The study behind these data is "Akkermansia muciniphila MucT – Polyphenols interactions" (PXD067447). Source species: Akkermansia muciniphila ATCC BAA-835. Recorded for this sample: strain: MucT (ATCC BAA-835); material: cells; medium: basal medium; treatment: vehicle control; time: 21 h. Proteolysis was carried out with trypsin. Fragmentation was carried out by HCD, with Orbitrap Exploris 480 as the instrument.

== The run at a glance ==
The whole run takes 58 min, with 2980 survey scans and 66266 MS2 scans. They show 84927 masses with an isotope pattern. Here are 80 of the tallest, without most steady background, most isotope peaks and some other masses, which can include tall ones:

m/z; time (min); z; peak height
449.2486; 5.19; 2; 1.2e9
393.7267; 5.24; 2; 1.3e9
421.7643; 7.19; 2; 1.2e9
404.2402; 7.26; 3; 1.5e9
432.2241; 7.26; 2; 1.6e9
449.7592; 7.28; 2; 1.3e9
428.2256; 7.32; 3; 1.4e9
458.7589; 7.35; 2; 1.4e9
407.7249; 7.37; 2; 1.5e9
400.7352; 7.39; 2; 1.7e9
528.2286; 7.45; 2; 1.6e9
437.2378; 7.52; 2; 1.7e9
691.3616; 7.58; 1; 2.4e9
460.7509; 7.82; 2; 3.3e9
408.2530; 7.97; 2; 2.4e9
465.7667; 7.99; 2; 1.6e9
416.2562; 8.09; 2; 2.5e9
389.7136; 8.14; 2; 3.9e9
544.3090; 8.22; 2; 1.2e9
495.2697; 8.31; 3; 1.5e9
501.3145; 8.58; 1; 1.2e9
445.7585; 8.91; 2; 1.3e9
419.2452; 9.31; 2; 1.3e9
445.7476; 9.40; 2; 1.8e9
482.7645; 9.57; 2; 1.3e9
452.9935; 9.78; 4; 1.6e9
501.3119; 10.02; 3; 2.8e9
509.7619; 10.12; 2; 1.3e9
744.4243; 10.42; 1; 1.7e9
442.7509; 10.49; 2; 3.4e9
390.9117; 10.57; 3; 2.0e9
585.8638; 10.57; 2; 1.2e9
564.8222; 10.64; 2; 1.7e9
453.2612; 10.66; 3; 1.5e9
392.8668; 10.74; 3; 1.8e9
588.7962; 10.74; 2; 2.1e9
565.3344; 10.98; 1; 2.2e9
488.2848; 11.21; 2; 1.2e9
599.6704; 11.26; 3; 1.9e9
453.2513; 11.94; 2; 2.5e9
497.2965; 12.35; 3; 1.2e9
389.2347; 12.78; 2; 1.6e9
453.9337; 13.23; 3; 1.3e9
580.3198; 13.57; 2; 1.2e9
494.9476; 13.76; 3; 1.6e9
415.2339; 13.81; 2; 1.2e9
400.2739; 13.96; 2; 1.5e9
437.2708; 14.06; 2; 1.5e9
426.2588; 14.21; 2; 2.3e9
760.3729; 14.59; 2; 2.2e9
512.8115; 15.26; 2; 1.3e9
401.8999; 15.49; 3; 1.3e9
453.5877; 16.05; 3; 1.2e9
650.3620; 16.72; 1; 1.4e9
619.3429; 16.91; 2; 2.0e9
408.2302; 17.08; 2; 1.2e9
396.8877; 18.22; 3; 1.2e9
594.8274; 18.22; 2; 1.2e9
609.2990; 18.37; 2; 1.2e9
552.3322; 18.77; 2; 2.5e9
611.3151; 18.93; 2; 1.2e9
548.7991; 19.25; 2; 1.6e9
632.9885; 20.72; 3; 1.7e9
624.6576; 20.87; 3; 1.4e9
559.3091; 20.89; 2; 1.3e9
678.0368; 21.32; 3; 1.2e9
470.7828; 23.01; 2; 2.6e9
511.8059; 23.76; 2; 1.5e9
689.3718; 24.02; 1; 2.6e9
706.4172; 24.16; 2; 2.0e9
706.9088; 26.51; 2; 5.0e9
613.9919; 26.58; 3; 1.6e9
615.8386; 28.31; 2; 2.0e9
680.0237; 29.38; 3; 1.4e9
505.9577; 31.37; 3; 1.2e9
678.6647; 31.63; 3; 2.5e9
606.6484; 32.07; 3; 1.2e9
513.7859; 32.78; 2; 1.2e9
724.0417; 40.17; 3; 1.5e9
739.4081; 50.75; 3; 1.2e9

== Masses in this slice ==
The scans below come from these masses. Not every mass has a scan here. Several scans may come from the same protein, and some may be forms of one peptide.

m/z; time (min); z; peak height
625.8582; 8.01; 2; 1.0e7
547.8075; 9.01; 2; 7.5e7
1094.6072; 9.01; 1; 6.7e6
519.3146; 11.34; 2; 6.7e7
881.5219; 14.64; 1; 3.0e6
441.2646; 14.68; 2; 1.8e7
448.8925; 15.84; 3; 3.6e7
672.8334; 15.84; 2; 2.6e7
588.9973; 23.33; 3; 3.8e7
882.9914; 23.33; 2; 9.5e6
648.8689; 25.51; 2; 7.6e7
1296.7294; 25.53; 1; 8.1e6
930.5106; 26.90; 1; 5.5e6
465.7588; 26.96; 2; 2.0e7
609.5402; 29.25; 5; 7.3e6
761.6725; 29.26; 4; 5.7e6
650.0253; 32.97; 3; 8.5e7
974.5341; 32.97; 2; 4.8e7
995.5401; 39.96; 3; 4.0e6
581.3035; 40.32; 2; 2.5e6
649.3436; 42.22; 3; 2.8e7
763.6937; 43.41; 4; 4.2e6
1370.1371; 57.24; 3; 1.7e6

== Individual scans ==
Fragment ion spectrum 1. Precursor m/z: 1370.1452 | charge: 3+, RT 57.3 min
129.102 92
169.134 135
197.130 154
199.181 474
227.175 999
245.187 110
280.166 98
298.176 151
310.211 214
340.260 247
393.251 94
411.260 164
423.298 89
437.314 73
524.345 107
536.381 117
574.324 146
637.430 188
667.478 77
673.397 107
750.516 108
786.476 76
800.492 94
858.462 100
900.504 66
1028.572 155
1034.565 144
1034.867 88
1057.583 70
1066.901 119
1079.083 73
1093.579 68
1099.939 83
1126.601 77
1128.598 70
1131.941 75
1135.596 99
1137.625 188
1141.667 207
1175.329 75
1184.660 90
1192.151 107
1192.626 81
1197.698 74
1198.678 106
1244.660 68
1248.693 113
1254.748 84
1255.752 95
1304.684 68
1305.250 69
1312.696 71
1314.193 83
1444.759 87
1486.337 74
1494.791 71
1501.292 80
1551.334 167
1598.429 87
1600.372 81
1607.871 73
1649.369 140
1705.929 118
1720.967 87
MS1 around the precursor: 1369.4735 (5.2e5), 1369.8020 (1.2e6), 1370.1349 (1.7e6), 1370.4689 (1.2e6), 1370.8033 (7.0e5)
Likeliest peptide: LILPVTLYVNAGILPECKASNIAAEFKTLLENPVLLLL isolated at M+2
Chance of being right: 55%
Other contenders: LILPVTLYVNAGILPECKASNIAAEFKTLLEN[+0.9840]PVLLLL isolated at M+1 (15%); LILPVTLYVNAGILPECKASN[+0.9840]IAAEFKTLLENPVLLLL isolated at M+1 (15%)
From: Biotin/lipoyl attachment domain-containing protein (Amuc_0947, B2UQP4)
Peak annotations, assuming the first:
- y2, 245.187
- y6, 667.478
- b2, 227.175
- b3, 340.260
- b4, 437.314
- b5, 536.381
- b6, 637.430
- b7, 750.516
- b12, 1254.748
- a2, 199.181
- internal PVT-H2O, 280.166
- internal PVT, 298.176
- internal LPV, 310.211
- internal LPVT, 411.260
- internal ILPV, 423.298
- internal PVTLY, 574.324
- internal PVTLYV, 673.397
- b12 13C, 1255.752

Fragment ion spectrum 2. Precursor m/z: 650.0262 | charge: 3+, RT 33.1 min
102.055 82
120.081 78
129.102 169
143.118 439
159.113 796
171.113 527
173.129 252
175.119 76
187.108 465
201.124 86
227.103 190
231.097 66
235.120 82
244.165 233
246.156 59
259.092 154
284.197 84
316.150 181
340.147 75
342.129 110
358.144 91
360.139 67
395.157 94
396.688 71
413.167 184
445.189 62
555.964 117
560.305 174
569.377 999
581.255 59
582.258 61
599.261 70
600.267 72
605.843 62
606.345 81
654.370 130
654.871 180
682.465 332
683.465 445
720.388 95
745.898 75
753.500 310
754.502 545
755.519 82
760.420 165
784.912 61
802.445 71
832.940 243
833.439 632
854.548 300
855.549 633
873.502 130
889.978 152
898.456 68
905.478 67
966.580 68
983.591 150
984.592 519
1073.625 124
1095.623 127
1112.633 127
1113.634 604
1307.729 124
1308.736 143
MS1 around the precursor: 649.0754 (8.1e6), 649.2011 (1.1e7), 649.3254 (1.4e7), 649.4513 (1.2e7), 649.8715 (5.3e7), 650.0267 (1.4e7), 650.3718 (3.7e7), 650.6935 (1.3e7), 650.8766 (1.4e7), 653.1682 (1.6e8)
Likeliest peptide: AVLPEMPHSIISIGGTTPK
Chance of being right: 99%
From: Biotin/lipoyl attachment domain-containing protein (Amuc_0947, B2UQP4)
Peak annotations:
- y2, 244.165
- y6, 560.305
- y8, 760.420
- y9, 873.502
- y11, 1073.625
- y12^2, 605.843
- y13, 1307.729
- y13^2, 654.370
- y16^2, 832.940
- b2, 171.113
- b3, 284.197
- y1-H2O, 129.102
- a2, 143.118
- imm. E, 102.055
- y12^2 13C, 606.345
- y13^2 13C, 654.871
- y13 13C, 1308.736
Looks chimeric with: SVEETALPLLAR (2+, m/z 649.87): y1 175.119, b2 187.108, y2 246.156, b3 316.150, b4 445.189, y5 569.377, y6 682.465, y7 753.500, y8 854.548, y9 983.591, y10 1112.633

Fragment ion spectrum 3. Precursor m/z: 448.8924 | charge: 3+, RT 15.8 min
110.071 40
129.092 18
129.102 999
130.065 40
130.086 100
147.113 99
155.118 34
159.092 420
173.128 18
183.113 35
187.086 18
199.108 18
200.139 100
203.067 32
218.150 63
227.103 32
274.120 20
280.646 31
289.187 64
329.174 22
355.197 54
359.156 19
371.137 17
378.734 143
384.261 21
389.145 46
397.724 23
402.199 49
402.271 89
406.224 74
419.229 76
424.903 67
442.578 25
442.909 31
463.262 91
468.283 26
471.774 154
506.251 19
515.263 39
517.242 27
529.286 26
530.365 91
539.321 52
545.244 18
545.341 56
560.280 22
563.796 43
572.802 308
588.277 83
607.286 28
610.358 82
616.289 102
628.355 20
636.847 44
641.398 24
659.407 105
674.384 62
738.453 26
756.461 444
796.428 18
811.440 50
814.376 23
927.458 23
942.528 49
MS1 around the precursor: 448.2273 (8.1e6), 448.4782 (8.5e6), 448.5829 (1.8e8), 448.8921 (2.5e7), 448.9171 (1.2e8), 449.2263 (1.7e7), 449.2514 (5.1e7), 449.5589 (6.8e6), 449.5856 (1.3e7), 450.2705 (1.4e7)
Likeliest peptide: LSDSMHEGTVLR
Chance of being right: 90%
From: Biotin/lipoyl attachment domain-containing protein (Amuc_0947, B2UQP4)
Peak annotations:
- y5, 545.341
- y6, 674.384
- y7, 811.440
- y7^2, 406.224
- y9^2, 515.263
- y11^2, 616.289
- y9-H2O^2, 506.251
- y11-H2O^2, 607.286
- b2-H2O, 183.113
- a2, 173.128
- imm. H, 110.071
Looks chimeric with: AKSDWPEKLAAK (3+, m/z 448.58): y1 147.113, b2 200.139, y2 218.150, y3 289.187, b4 402.199, y4 402.271, y5 530.365, b5 588.277, y6 659.407, y7 756.461, b7 814.376

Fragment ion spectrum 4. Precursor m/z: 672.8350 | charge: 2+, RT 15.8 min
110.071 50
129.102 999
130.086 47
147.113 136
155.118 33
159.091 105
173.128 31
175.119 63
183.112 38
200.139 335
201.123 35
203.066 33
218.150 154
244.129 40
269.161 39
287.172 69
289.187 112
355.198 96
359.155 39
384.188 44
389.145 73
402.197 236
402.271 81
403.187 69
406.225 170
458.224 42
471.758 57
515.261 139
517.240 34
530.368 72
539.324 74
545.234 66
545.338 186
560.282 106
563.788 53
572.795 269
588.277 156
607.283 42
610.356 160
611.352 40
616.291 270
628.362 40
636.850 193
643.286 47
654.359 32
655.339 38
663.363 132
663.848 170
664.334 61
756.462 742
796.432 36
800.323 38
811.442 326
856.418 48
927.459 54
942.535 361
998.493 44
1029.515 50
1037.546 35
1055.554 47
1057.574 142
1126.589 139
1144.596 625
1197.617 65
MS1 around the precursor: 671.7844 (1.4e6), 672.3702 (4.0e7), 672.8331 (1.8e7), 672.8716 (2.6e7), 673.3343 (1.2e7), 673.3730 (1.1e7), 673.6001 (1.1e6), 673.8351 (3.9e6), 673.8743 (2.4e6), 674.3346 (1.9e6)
Same neutral mass as scan 3, at another charge and at about the same time. Recurring here: scan 3's y5, y7, y7^2, y9^2 and y11^2.
Likeliest peptide: LSDSMHEGTVLR
Chance of being right: 99%
From: Biotin/lipoyl attachment domain-containing protein (Amuc_0947, B2UQP4)
Peak annotations:
- y1, 175.119
- y5, 545.338
- y7, 811.442
- y7^2, 406.225
- y9, 1029.515
- y9^2, 515.261
- y11^2, 616.291
- b2, 201.123
- b4, 403.187
- b7, 800.323
- y11-H2O^2, 607.283
- b2-H2O, 183.112
- a2, 173.128
- imm. H, 110.071
Looks chimeric with: AKSDWPEKLAAK (2+, m/z 672.37): y1 147.113, b2 200.139, y2 218.150, b3 287.172, y3 289.187, b4 402.197, y4 402.271, y5 530.368, b5 588.277, y7 756.462, y8 942.535, b9 1055.554, y9 1057.574, b10 1126.589, y10 1144.596

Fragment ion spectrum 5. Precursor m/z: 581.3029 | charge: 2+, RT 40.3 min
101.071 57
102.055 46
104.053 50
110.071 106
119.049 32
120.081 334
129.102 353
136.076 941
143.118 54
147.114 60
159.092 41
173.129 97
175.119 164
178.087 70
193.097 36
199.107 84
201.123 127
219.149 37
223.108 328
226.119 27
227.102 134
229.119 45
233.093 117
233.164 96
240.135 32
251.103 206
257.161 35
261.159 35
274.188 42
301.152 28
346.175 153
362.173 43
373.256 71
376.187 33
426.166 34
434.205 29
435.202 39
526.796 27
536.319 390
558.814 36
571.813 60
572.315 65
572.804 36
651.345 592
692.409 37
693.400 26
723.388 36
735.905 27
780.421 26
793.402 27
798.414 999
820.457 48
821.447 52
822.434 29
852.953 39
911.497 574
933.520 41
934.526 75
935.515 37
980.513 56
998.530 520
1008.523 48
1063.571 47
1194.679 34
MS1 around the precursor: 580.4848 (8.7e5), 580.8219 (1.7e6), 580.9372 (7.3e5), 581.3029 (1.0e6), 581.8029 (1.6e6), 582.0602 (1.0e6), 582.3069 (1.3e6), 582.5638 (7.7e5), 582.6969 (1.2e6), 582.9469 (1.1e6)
Likeliest peptide: YSLFDYVVR
Chance of being right: 99%
From: Biotin/lipoyl attachment domain-containing protein (Amuc_0947, B2UQP4)
Peak annotations:
- y1, 175.119
- y2, 274.188
- y3, 373.256
- y4, 536.319
- y5, 651.345
- y6, 798.414
- y7, 911.497
- y8, 998.530
- b2, 251.103
- y2-NH3, 257.161
- y8-H2O, 980.513
- b2-H2O, 233.093
- b3-H2O, 346.175
- a2, 223.108
- internal SL-CO, 173.129
- internal SL, 201.123
- internal LF-CO, 233.164
- internal LF, 261.159
- internal LFD, 376.187
- internal FDY, 426.166
- imm. F, 120.081
- imm. Y, 136.076

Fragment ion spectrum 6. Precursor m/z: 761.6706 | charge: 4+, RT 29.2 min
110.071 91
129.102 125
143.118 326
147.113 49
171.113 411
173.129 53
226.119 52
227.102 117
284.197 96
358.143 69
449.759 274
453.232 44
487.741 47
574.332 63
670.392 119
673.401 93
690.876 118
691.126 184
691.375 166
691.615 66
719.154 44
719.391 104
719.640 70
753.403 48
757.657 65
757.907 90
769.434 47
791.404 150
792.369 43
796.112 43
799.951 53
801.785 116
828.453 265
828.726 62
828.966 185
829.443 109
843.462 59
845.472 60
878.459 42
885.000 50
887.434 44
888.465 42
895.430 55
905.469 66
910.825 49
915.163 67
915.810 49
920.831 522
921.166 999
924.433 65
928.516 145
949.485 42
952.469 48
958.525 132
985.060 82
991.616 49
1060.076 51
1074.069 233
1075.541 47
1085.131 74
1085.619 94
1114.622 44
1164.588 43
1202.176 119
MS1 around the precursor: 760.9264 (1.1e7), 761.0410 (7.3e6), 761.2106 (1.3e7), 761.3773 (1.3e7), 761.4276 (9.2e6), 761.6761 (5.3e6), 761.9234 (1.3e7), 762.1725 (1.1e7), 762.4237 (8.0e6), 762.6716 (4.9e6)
Compared with scan 2, the neutral mass is about 1095.60 Da heavier. Shared peaks include scan 2's b2 and b3. Moved by the same mass, divided by the ion's charge: that scan's y13^2 to 1202.176 (y24^2 here).
Likeliest peptide: AVLPEMPHSIISIGGTTPKTGIEAGRPVSK
Chance of being right: 99%
From: Biotin/lipoyl attachment domain-containing protein (Amuc_0947, B2UQP4)
Peak annotations:
- y1, 147.113
- y8, 843.462
- y11, 1114.622
- y13^2, 670.392
- y16^2, 799.951
- y17^2, 828.453
- y18^2, 885.000
- y19^2, 928.516
- y20^2, 985.060
- y22^2, 1085.131
- y23^3, 769.434
- y24^2, 1202.176
- y24^3, 801.785
- y25^3, 845.472
- y27^3, 920.831
- y27^4, 690.876
- y28^3, 958.525
- b2, 171.113
- b3, 284.197
- y1-H2O, 129.102
- a2, 143.118
- internal PEM, 358.143
- imm. H, 110.071
- y27^4 13C, 691.126
- y27^4 13C2, 691.375
- y27^3 13C, 921.166

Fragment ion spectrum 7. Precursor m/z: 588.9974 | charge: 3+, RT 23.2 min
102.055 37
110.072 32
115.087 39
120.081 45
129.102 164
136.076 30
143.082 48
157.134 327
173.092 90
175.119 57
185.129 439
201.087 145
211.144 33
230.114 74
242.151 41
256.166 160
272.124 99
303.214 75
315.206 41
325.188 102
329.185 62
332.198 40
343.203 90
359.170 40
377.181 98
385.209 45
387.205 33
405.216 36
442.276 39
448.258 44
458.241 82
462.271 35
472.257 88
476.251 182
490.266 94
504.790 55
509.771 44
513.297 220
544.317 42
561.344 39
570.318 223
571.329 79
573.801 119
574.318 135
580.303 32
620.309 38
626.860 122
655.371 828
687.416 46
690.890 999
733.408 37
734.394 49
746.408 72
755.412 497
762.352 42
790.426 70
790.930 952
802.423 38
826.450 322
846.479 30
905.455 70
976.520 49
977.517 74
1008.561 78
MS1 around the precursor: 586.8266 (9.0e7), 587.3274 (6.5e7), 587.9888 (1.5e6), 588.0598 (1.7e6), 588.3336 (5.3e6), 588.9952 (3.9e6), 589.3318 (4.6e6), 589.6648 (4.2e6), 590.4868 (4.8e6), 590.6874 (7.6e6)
Likeliest peptide: LAAEAGLNPATLRGTGPR
Chance of being right: 99%
From: Biotin/lipoyl attachment domain-containing protein (Amuc_0947, B2UQP4)
Peak annotations:
- y1, 175.119
- y10^2, 513.297
- y11^2, 570.318
- y12^2, 626.860
- y13^2, 655.371
- y14^2, 690.890
- y15^2, 755.412
- y16^2, 790.930
- y17^2, 826.450
- b2, 185.129
- b3, 256.166
- b4, 385.209
- y10-NH3, 1008.561
- y15-H2O^2, 746.408
- a2, 157.134
- internal AA-CO, 115.087
- internal AA, 143.082
- internal AT, 173.092
- internal AE, 201.087
- internal AGL, 242.151
- internal AAE, 272.124
- internal LNP, 325.188
- internal ATLR, 442.276
- imm. E, 102.055

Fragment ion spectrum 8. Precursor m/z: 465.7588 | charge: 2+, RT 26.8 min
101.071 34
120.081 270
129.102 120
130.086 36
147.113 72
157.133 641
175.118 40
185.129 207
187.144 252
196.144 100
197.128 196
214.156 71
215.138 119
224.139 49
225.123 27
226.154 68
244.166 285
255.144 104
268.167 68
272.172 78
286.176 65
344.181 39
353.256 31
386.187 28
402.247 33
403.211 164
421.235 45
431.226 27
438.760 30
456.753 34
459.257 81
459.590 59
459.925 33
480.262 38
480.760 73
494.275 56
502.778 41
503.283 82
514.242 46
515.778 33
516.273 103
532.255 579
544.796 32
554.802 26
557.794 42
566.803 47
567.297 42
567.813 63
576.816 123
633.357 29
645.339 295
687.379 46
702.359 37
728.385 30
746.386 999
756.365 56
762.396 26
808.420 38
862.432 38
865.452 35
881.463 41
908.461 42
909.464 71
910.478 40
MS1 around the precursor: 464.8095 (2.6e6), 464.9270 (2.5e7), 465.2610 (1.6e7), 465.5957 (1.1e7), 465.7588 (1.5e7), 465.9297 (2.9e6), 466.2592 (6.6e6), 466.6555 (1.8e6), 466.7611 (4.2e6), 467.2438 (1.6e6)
Likeliest peptide: AITIEMPR
Chance of being right: 99%
From: Biotin/lipoyl attachment domain-containing protein (Amuc_0947, B2UQP4)
Peak annotations:
- y1, 175.118
- y2, 272.172
- y3, 403.211
- y4, 532.255
- y5, 645.339
- y6, 746.386
- b2, 185.129
- b3, 286.176
- y2-NH3, 255.144
- y3-NH3, 386.187
- y4-H2O, 514.242
- y7-H2O^2, 421.235
- b3-H2O, 268.167
- a2, 157.133
- p-H2O^2, 456.753
- internal IT-CO, 187.144
- internal IT-H2O, 197.128
- internal IT, 215.138
- internal TIE, 344.181

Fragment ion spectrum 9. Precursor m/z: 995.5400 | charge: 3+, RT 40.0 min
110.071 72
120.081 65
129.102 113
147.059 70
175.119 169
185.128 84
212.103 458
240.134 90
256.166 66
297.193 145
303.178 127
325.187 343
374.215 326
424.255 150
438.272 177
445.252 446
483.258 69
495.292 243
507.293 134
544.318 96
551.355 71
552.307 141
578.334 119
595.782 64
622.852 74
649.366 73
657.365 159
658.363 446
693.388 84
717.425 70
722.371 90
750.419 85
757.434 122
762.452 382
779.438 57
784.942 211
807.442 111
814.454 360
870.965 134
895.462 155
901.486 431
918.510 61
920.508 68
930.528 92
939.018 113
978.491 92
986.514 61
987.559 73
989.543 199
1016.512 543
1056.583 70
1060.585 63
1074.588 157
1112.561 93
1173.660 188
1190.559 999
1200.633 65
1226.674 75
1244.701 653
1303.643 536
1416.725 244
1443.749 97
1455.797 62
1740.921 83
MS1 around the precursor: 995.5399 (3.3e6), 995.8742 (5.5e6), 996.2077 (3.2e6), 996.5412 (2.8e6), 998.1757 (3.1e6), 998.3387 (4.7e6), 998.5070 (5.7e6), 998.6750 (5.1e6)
Likeliest peptide: LAAPAAGPLPAGSVAPNILLC[+71.0371]DSGVNVAAQR
Chance of being right: 90%
From: Biotin/lipoyl attachment domain-containing protein (Amuc_0947, B2UQP4)
Peak annotations:
- y1, 175.119
- y2, 303.178
- y3, 374.215
- y4, 445.252
- y5, 544.318
- y6, 658.363
- y7, 757.434
- y8, 814.454
- y9, 901.486
- y10, 1016.512
- y11, 1190.559
- y11^2, 595.782
- y12, 1303.643
- y13, 1416.725
- y16, 1740.921
- y16^2, 870.965
- b2, 185.128
- b3, 256.166
- b5, 424.255
- b6, 495.292
- b8, 649.366
- b9, 762.452
- b12, 987.559
- b13, 1074.588
- b14, 1173.660
- b15, 1244.701
- b17, 1455.797
- b13-H2O, 1056.583
- p-H2O^3, 989.543
- internal PN, 212.103
- internal AAP, 240.134
- internal PNI, 325.187
- internal PNIL, 438.272
- internal PAGSVA, 483.258
- internal PAAGPL, 507.293
- internal PNILL, 551.355

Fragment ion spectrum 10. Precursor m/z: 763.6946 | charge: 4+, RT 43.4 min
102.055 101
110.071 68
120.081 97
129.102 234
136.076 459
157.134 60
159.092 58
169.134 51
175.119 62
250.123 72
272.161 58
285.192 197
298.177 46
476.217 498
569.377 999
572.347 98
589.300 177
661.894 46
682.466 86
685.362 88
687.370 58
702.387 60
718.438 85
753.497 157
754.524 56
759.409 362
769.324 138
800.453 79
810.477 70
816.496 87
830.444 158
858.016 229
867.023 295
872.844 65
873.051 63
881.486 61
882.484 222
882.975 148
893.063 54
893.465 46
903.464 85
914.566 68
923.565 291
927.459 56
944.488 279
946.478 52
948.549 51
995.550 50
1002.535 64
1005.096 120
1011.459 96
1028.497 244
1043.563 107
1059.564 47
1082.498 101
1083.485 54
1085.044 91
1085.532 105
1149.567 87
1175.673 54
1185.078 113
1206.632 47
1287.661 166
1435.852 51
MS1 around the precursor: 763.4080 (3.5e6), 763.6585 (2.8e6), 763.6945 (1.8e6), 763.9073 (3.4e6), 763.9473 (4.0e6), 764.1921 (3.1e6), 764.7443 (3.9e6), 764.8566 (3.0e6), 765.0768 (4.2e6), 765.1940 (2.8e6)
Likeliest peptide: TGIEAGRPVSKLILPVTLYVNAGILPECK
Chance of being right: 90%
From: Biotin/lipoyl attachment domain-containing protein (Amuc_0947, B2UQP4)
Peak annotations:
- y2, 250.123
- y4, 476.217
- y5, 589.300
- y6, 702.387
- y7, 759.409
- y8, 830.444
- y9, 944.488
- y10, 1043.563
- y11, 1206.632
- b3, 272.161
- b7, 685.362
- b9, 881.486
- b13^2, 661.894
- b14, 1435.852
- b14^2, 718.438
- b16^2, 816.496
- b17^2, 867.023
- b18^2, 923.565
- b19^2, 1005.096
- b23^2, 1175.673
- y1-H2O, 129.102
- y9-NH3, 927.459
- b17-H2O^2, 858.016
- b18-H2O^2, 914.566
- internal PVT, 298.177
- imm. E, 102.055
- imm. Y, 136.076
Looks chimeric with: IKETGSALCVGLDPRPGMDDLEAIPALLR (4+, m/z 763.41): y1 175.119, y5 569.377, y6 682.466, b7 687.370, y7 753.497, b8 800.453, b9 903.464, b10 1002.535, b13 1287.661

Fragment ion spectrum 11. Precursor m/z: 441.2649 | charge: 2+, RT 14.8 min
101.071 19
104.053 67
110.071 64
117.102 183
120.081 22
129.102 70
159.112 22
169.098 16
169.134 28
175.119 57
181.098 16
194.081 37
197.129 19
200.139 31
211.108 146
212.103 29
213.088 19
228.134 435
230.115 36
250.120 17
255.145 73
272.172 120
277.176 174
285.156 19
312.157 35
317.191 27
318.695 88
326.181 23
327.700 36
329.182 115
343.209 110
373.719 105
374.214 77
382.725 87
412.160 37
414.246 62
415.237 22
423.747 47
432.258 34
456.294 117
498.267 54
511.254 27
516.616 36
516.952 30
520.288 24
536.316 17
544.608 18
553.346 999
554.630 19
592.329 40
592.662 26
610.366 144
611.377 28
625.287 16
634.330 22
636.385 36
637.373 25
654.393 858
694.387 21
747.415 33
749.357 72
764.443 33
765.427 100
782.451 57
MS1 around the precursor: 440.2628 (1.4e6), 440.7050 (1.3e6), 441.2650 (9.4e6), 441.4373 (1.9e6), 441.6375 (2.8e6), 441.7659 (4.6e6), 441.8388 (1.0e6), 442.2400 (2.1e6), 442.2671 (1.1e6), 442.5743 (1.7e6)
Likeliest peptide: VQTPLAPR
Chance of being right: 99%
From: Biotin/lipoyl attachment domain-containing protein (Amuc_0947, B2UQP4)
Peak annotations:
- y1, 175.119
- y2, 272.172
- y3, 343.209
- y4, 456.294
- y5, 553.346
- y5^2, 277.176
- y6, 654.393
- y6^2, 327.700
- y7, 782.451
- b2, 228.134
- b3, 329.182
- y2-NH3, 255.145
- y3-NH3, 326.181
- y5-NH3, 536.316
- y6-H2O, 636.385
- y6-NH3, 637.373
- y6-H2O^2, 318.695
- y7-H2O, 764.443
- y7-NH3, 765.427
- y7-H2O^2, 382.725
- b2-NH3, 211.108
- b3-NH3, 312.157
- a2, 200.139
- p-H2O^2, 432.258
- internal AP, 169.098
- internal QT-H2O, 212.103
- internal QT, 230.115
- imm. Q, 101.071

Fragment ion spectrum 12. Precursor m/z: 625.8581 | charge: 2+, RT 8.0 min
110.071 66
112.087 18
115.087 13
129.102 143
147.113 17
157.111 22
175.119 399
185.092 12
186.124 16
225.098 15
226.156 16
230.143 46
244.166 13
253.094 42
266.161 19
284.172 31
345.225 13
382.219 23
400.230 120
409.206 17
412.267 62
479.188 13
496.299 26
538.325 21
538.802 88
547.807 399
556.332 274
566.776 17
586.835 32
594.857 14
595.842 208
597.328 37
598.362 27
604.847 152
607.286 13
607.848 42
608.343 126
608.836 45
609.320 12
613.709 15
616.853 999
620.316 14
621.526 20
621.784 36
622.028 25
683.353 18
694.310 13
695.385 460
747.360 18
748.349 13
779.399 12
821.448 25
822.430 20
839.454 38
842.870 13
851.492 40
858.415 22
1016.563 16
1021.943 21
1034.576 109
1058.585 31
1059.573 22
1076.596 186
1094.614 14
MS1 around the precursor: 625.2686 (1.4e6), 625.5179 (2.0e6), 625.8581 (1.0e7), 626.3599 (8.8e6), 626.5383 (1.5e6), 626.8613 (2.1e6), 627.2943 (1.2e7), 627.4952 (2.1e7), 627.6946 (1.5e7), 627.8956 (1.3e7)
Likeliest peptide: AALRPADGPARR
Chance of being right: 80%
From: Biotin/lipoyl attachment domain-containing protein (Amuc_0947, B2UQP4), if the peptide is right
Peak annotations:
- y1, 175.119
- y5, 556.332
- y8, 839.454
- b4, 412.267
- b7, 695.385
- b11, 1076.596
- b11^2, 538.802
- y8-NH3, 822.430
- b11-H2O, 1058.585
- b11-NH3, 1059.573
- a2, 115.087
- p-H2O^2, 616.853
- internal GPAR, 382.219
- imm. R-NH3, 112.087

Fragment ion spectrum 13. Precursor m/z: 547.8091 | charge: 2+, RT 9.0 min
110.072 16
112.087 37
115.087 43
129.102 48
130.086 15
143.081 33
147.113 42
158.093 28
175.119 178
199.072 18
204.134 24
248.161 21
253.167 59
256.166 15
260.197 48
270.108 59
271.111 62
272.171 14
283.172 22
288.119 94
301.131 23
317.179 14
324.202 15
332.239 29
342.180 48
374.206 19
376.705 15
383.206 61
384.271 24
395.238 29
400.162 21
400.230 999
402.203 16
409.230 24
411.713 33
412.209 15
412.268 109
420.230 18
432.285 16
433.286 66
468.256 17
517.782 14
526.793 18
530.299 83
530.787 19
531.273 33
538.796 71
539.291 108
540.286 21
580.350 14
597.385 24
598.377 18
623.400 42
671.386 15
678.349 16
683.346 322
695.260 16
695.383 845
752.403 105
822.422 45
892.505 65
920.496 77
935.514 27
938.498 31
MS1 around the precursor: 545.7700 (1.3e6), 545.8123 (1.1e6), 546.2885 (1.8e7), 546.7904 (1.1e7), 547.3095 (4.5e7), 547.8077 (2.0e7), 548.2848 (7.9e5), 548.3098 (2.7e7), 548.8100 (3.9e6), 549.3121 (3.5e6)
Likeliest peptide: AALRPADGPAR
Chance of being right: 99%
From: Biotin/lipoyl attachment domain-containing protein (Amuc_0947, B2UQP4)
Peak annotations:
- y1, 175.119
- y4, 400.230
- y7, 683.346
- y7^2, 342.180
- y8^2, 420.230
- b2, 143.081
- b3, 256.166
- b4, 412.268
- b6, 580.350
- b7, 695.383
- b8, 752.403
- b8^2, 376.705
- b10, 920.496
- y1-NH3, 158.093
- y4-NH3, 383.206
- y8-NH3, 822.422
- y8-NH3^2, 411.713
- y9-NH3, 935.514
- y9-NH3^2, 468.256
- b4-NH3, 395.238
- b7-NH3, 678.349
- a2, 115.087
- a4, 384.271
- a10, 892.505
- p-H2O^2, 538.796
- p-NH3^2, 539.291
- internal DGP, 270.108
- imm. R-NH3, 112.087

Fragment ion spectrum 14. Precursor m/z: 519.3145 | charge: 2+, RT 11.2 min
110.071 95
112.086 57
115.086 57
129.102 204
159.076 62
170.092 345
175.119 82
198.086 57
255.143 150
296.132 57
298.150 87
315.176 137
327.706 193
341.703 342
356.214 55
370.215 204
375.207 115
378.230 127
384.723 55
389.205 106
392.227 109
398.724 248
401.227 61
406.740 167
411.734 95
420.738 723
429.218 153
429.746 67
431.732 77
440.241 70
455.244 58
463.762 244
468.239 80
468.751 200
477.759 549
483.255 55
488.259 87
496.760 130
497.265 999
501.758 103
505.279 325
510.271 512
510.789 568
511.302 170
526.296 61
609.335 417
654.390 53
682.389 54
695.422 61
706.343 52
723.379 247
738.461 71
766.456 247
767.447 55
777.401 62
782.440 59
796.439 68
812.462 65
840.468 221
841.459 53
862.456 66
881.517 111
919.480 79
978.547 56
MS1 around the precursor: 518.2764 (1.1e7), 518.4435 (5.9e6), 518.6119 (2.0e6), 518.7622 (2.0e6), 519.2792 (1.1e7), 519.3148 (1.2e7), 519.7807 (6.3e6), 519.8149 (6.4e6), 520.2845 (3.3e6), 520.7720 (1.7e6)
Relative to scan 11, the neutral mass is about 156.10 Da heavier. The peaks in common include scan 11's y1, y6, y6^2 and y7.
Likeliest peptide: RVQTPLAPR
Chance of being right: 90%
From: Biotin/lipoyl attachment domain-containing protein (Amuc_0947, B2UQP4)
Peak annotations:
- y1, 175.119
- y6, 654.390
- y6^2, 327.706
- y7, 782.440
- y8, 881.517
- b6, 695.422
- b7, 766.456
- y2-NH3, 255.143
- a7, 738.461
- imm. R-NH3, 112.086

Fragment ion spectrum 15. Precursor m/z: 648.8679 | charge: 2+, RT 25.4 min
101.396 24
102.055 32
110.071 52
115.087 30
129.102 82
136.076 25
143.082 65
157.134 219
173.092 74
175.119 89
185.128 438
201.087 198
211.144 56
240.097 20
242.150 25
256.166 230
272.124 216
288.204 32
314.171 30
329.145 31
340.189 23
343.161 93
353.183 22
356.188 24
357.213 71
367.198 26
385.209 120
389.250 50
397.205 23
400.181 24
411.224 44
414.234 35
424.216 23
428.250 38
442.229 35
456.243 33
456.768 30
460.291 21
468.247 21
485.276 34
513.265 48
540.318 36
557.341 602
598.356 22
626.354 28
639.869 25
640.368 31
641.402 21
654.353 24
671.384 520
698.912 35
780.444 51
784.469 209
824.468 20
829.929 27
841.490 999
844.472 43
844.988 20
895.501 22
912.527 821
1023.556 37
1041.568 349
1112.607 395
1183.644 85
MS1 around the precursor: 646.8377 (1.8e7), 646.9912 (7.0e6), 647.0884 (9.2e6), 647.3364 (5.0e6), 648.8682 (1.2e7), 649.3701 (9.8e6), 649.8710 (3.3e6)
Compared with scan 7, this peptide measures about 468.25 Da lighter. The peaks in common include that scan's b2, b3, b4 and y1. Moved by the same mass, divided by the ion's charge: scan 7's y14^2 to 456.768 (y9^2 here).
Likeliest peptide: LAAEAGLNPATLR
Chance of being right: 99%
From: Biotin/lipoyl attachment domain-containing protein (Amuc_0947, B2UQP4)
Peak annotations:
- y1, 175.119
- y2, 288.204
- y3, 389.250
- y4, 460.291
- y5, 557.341
- y6, 671.384
- y7, 784.469
- y8, 841.490
- y9, 912.527
- y9^2, 456.768
- y10, 1041.568
- y11, 1112.607
- y12, 1183.644
- b2, 185.128
- b3, 256.166
- b4, 385.209
- b5, 456.243
- b6, 513.265
- b7, 626.354
- y5-NH3, 540.318
- y6-NH3, 654.353
- y8-NH3, 824.468
- y9-NH3, 895.501
- y10-H2O, 1023.556
- b4-H2O, 367.198
- a2, 157.134
- a4, 357.213
- a5, 428.250
- a7, 598.356
- internal AA-CO, 115.087
- internal AA, 143.082
- internal AT, 173.092
- internal AE, 201.087
- internal AGL, 242.150
- internal AAE, 272.124
- internal AEAG, 329.145
- internal AAEA, 343.161
- imm. E, 102.055

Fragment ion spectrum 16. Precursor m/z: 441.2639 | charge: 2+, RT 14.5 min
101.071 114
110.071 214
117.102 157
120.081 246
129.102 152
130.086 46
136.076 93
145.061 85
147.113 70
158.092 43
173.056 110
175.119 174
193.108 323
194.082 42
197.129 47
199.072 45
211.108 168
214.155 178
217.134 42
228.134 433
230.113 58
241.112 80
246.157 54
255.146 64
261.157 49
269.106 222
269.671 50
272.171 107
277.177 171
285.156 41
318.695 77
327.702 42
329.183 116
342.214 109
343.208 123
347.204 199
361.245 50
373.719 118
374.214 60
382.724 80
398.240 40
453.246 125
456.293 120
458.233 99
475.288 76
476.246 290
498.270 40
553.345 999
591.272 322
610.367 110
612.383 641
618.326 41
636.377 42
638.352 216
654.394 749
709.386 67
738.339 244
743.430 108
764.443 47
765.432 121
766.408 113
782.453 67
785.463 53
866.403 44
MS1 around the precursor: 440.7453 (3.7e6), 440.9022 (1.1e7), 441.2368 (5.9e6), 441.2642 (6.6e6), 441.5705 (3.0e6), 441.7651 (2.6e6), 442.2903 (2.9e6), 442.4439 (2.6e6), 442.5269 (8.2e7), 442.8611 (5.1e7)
Same precursor as scan 11 and at about the same time. Recurring here: that scan's y2, y3, y4, y5, y5^2, y6, y6^2 and y7.
Likeliest peptide: VQTPLAPR
Chance of being right: 99%
From: Biotin/lipoyl attachment domain-containing protein (Amuc_0947, B2UQP4)
Peak annotations:
- y1, 175.119
- y2, 272.171
- y3, 343.208
- y4, 456.293
- y5, 553.345
- y5^2, 277.177
- y6, 654.394
- y6^2, 327.702
- y7, 782.453
- b2, 228.134
- b3, 329.183
- y1-NH3, 158.092
- y2-NH3, 255.146
- y6-H2O, 636.377
- y6-H2O^2, 318.695
- y7-H2O, 764.443
- y7-NH3, 765.432
- y7-H2O^2, 382.724
- b2-NH3, 211.108
- internal QT, 230.113
- imm. Q, 101.071

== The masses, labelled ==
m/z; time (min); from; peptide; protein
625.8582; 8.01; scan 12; AALRPADGPARR (uncertain); Biotin/lipoyl attachment domain-containing protein (B2UQP4), if the peptide is right
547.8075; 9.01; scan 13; AALRPADGPAR; Biotin/lipoyl attachment domain-containing protein (B2UQP4)
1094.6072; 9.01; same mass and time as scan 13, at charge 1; AALRPADGPAR; Biotin/lipoyl attachment domain-containing protein (B2UQP4)
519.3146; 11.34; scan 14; RVQTPLAPR; Biotin/lipoyl attachment domain-containing protein (B2UQP4)
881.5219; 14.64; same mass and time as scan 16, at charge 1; VQTPLAPR; Biotin/lipoyl attachment domain-containing protein (B2UQP4)
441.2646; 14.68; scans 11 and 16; VQTPLAPR; Biotin/lipoyl attachment domain-containing protein (B2UQP4)
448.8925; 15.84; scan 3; LSDSMHEGTVLR; Biotin/lipoyl attachment domain-containing protein (B2UQP4)
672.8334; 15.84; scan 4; LSDSMHEGTVLR; Biotin/lipoyl attachment domain-containing protein (B2UQP4)
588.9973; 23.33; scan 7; LAAEAGLNPATLRGTGPR; Biotin/lipoyl attachment domain-containing protein (B2UQP4)
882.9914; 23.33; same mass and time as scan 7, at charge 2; LAAEAGLNPATLRGTGPR; Biotin/lipoyl attachment domain-containing protein (B2UQP4)
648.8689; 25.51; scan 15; LAAEAGLNPATLR; Biotin/lipoyl attachment domain-containing protein (B2UQP4)
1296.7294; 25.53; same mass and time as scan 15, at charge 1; LAAEAGLNPATLR; Biotin/lipoyl attachment domain-containing protein (B2UQP4)
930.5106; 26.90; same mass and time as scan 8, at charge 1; AITIEMPR; Biotin/lipoyl attachment domain-containing protein (B2UQP4)
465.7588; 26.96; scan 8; AITIEMPR; Biotin/lipoyl attachment domain-containing protein (B2UQP4)
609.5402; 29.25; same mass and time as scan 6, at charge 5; AVLPEMPHSIISIGGTTPKTGIEAGRPVSK; Biotin/lipoyl attachment domain-containing protein (B2UQP4)
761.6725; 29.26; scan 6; AVLPEMPHSIISIGGTTPKTGIEAGRPVSK; Biotin/lipoyl attachment domain-containing protein (B2UQP4)
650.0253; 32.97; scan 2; AVLPEMPHSIISIGGTTPK; Biotin/lipoyl attachment domain-containing protein (B2UQP4)
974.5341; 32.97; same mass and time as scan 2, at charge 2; AVLPEMPHSIISIGGTTPK; Biotin/lipoyl attachment domain-containing protein (B2UQP4)
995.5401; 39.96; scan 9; LAAPAAGPLPAGSVAPNILLC[+71.0371]DSGVNVAAQR; Biotin/lipoyl attachment domain-containing protein (B2UQP4)
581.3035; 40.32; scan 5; YSLFDYVVR; Biotin/lipoyl attachment domain-containing protein (B2UQP4)
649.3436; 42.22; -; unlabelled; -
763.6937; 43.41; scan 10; TGIEAGRPVSKLILPVTLYVNAGILPECK; Biotin/lipoyl attachment domain-containing protein (B2UQP4)
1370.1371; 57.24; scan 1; LILPVTLYVNAGILPECKASNIAAEFKTLLENPVLLLL isolated at M+2 (uncertain); Biotin/lipoyl attachment domain-containing protein (B2UQP4)

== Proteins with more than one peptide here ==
- Scans 1, 2, 3, 4, 5, 6, 7, 8, 9, 10, 11, 13, 14, 15 and 16: 13 peptides of Biotin/lipoyl attachment domain-containing protein (Amuc_0947, B2UQP4). These scans cover residues 2-21, 102-119, 129-148, 190-198 and 248-346 of its 346 residues. Scan 12 may belong here too.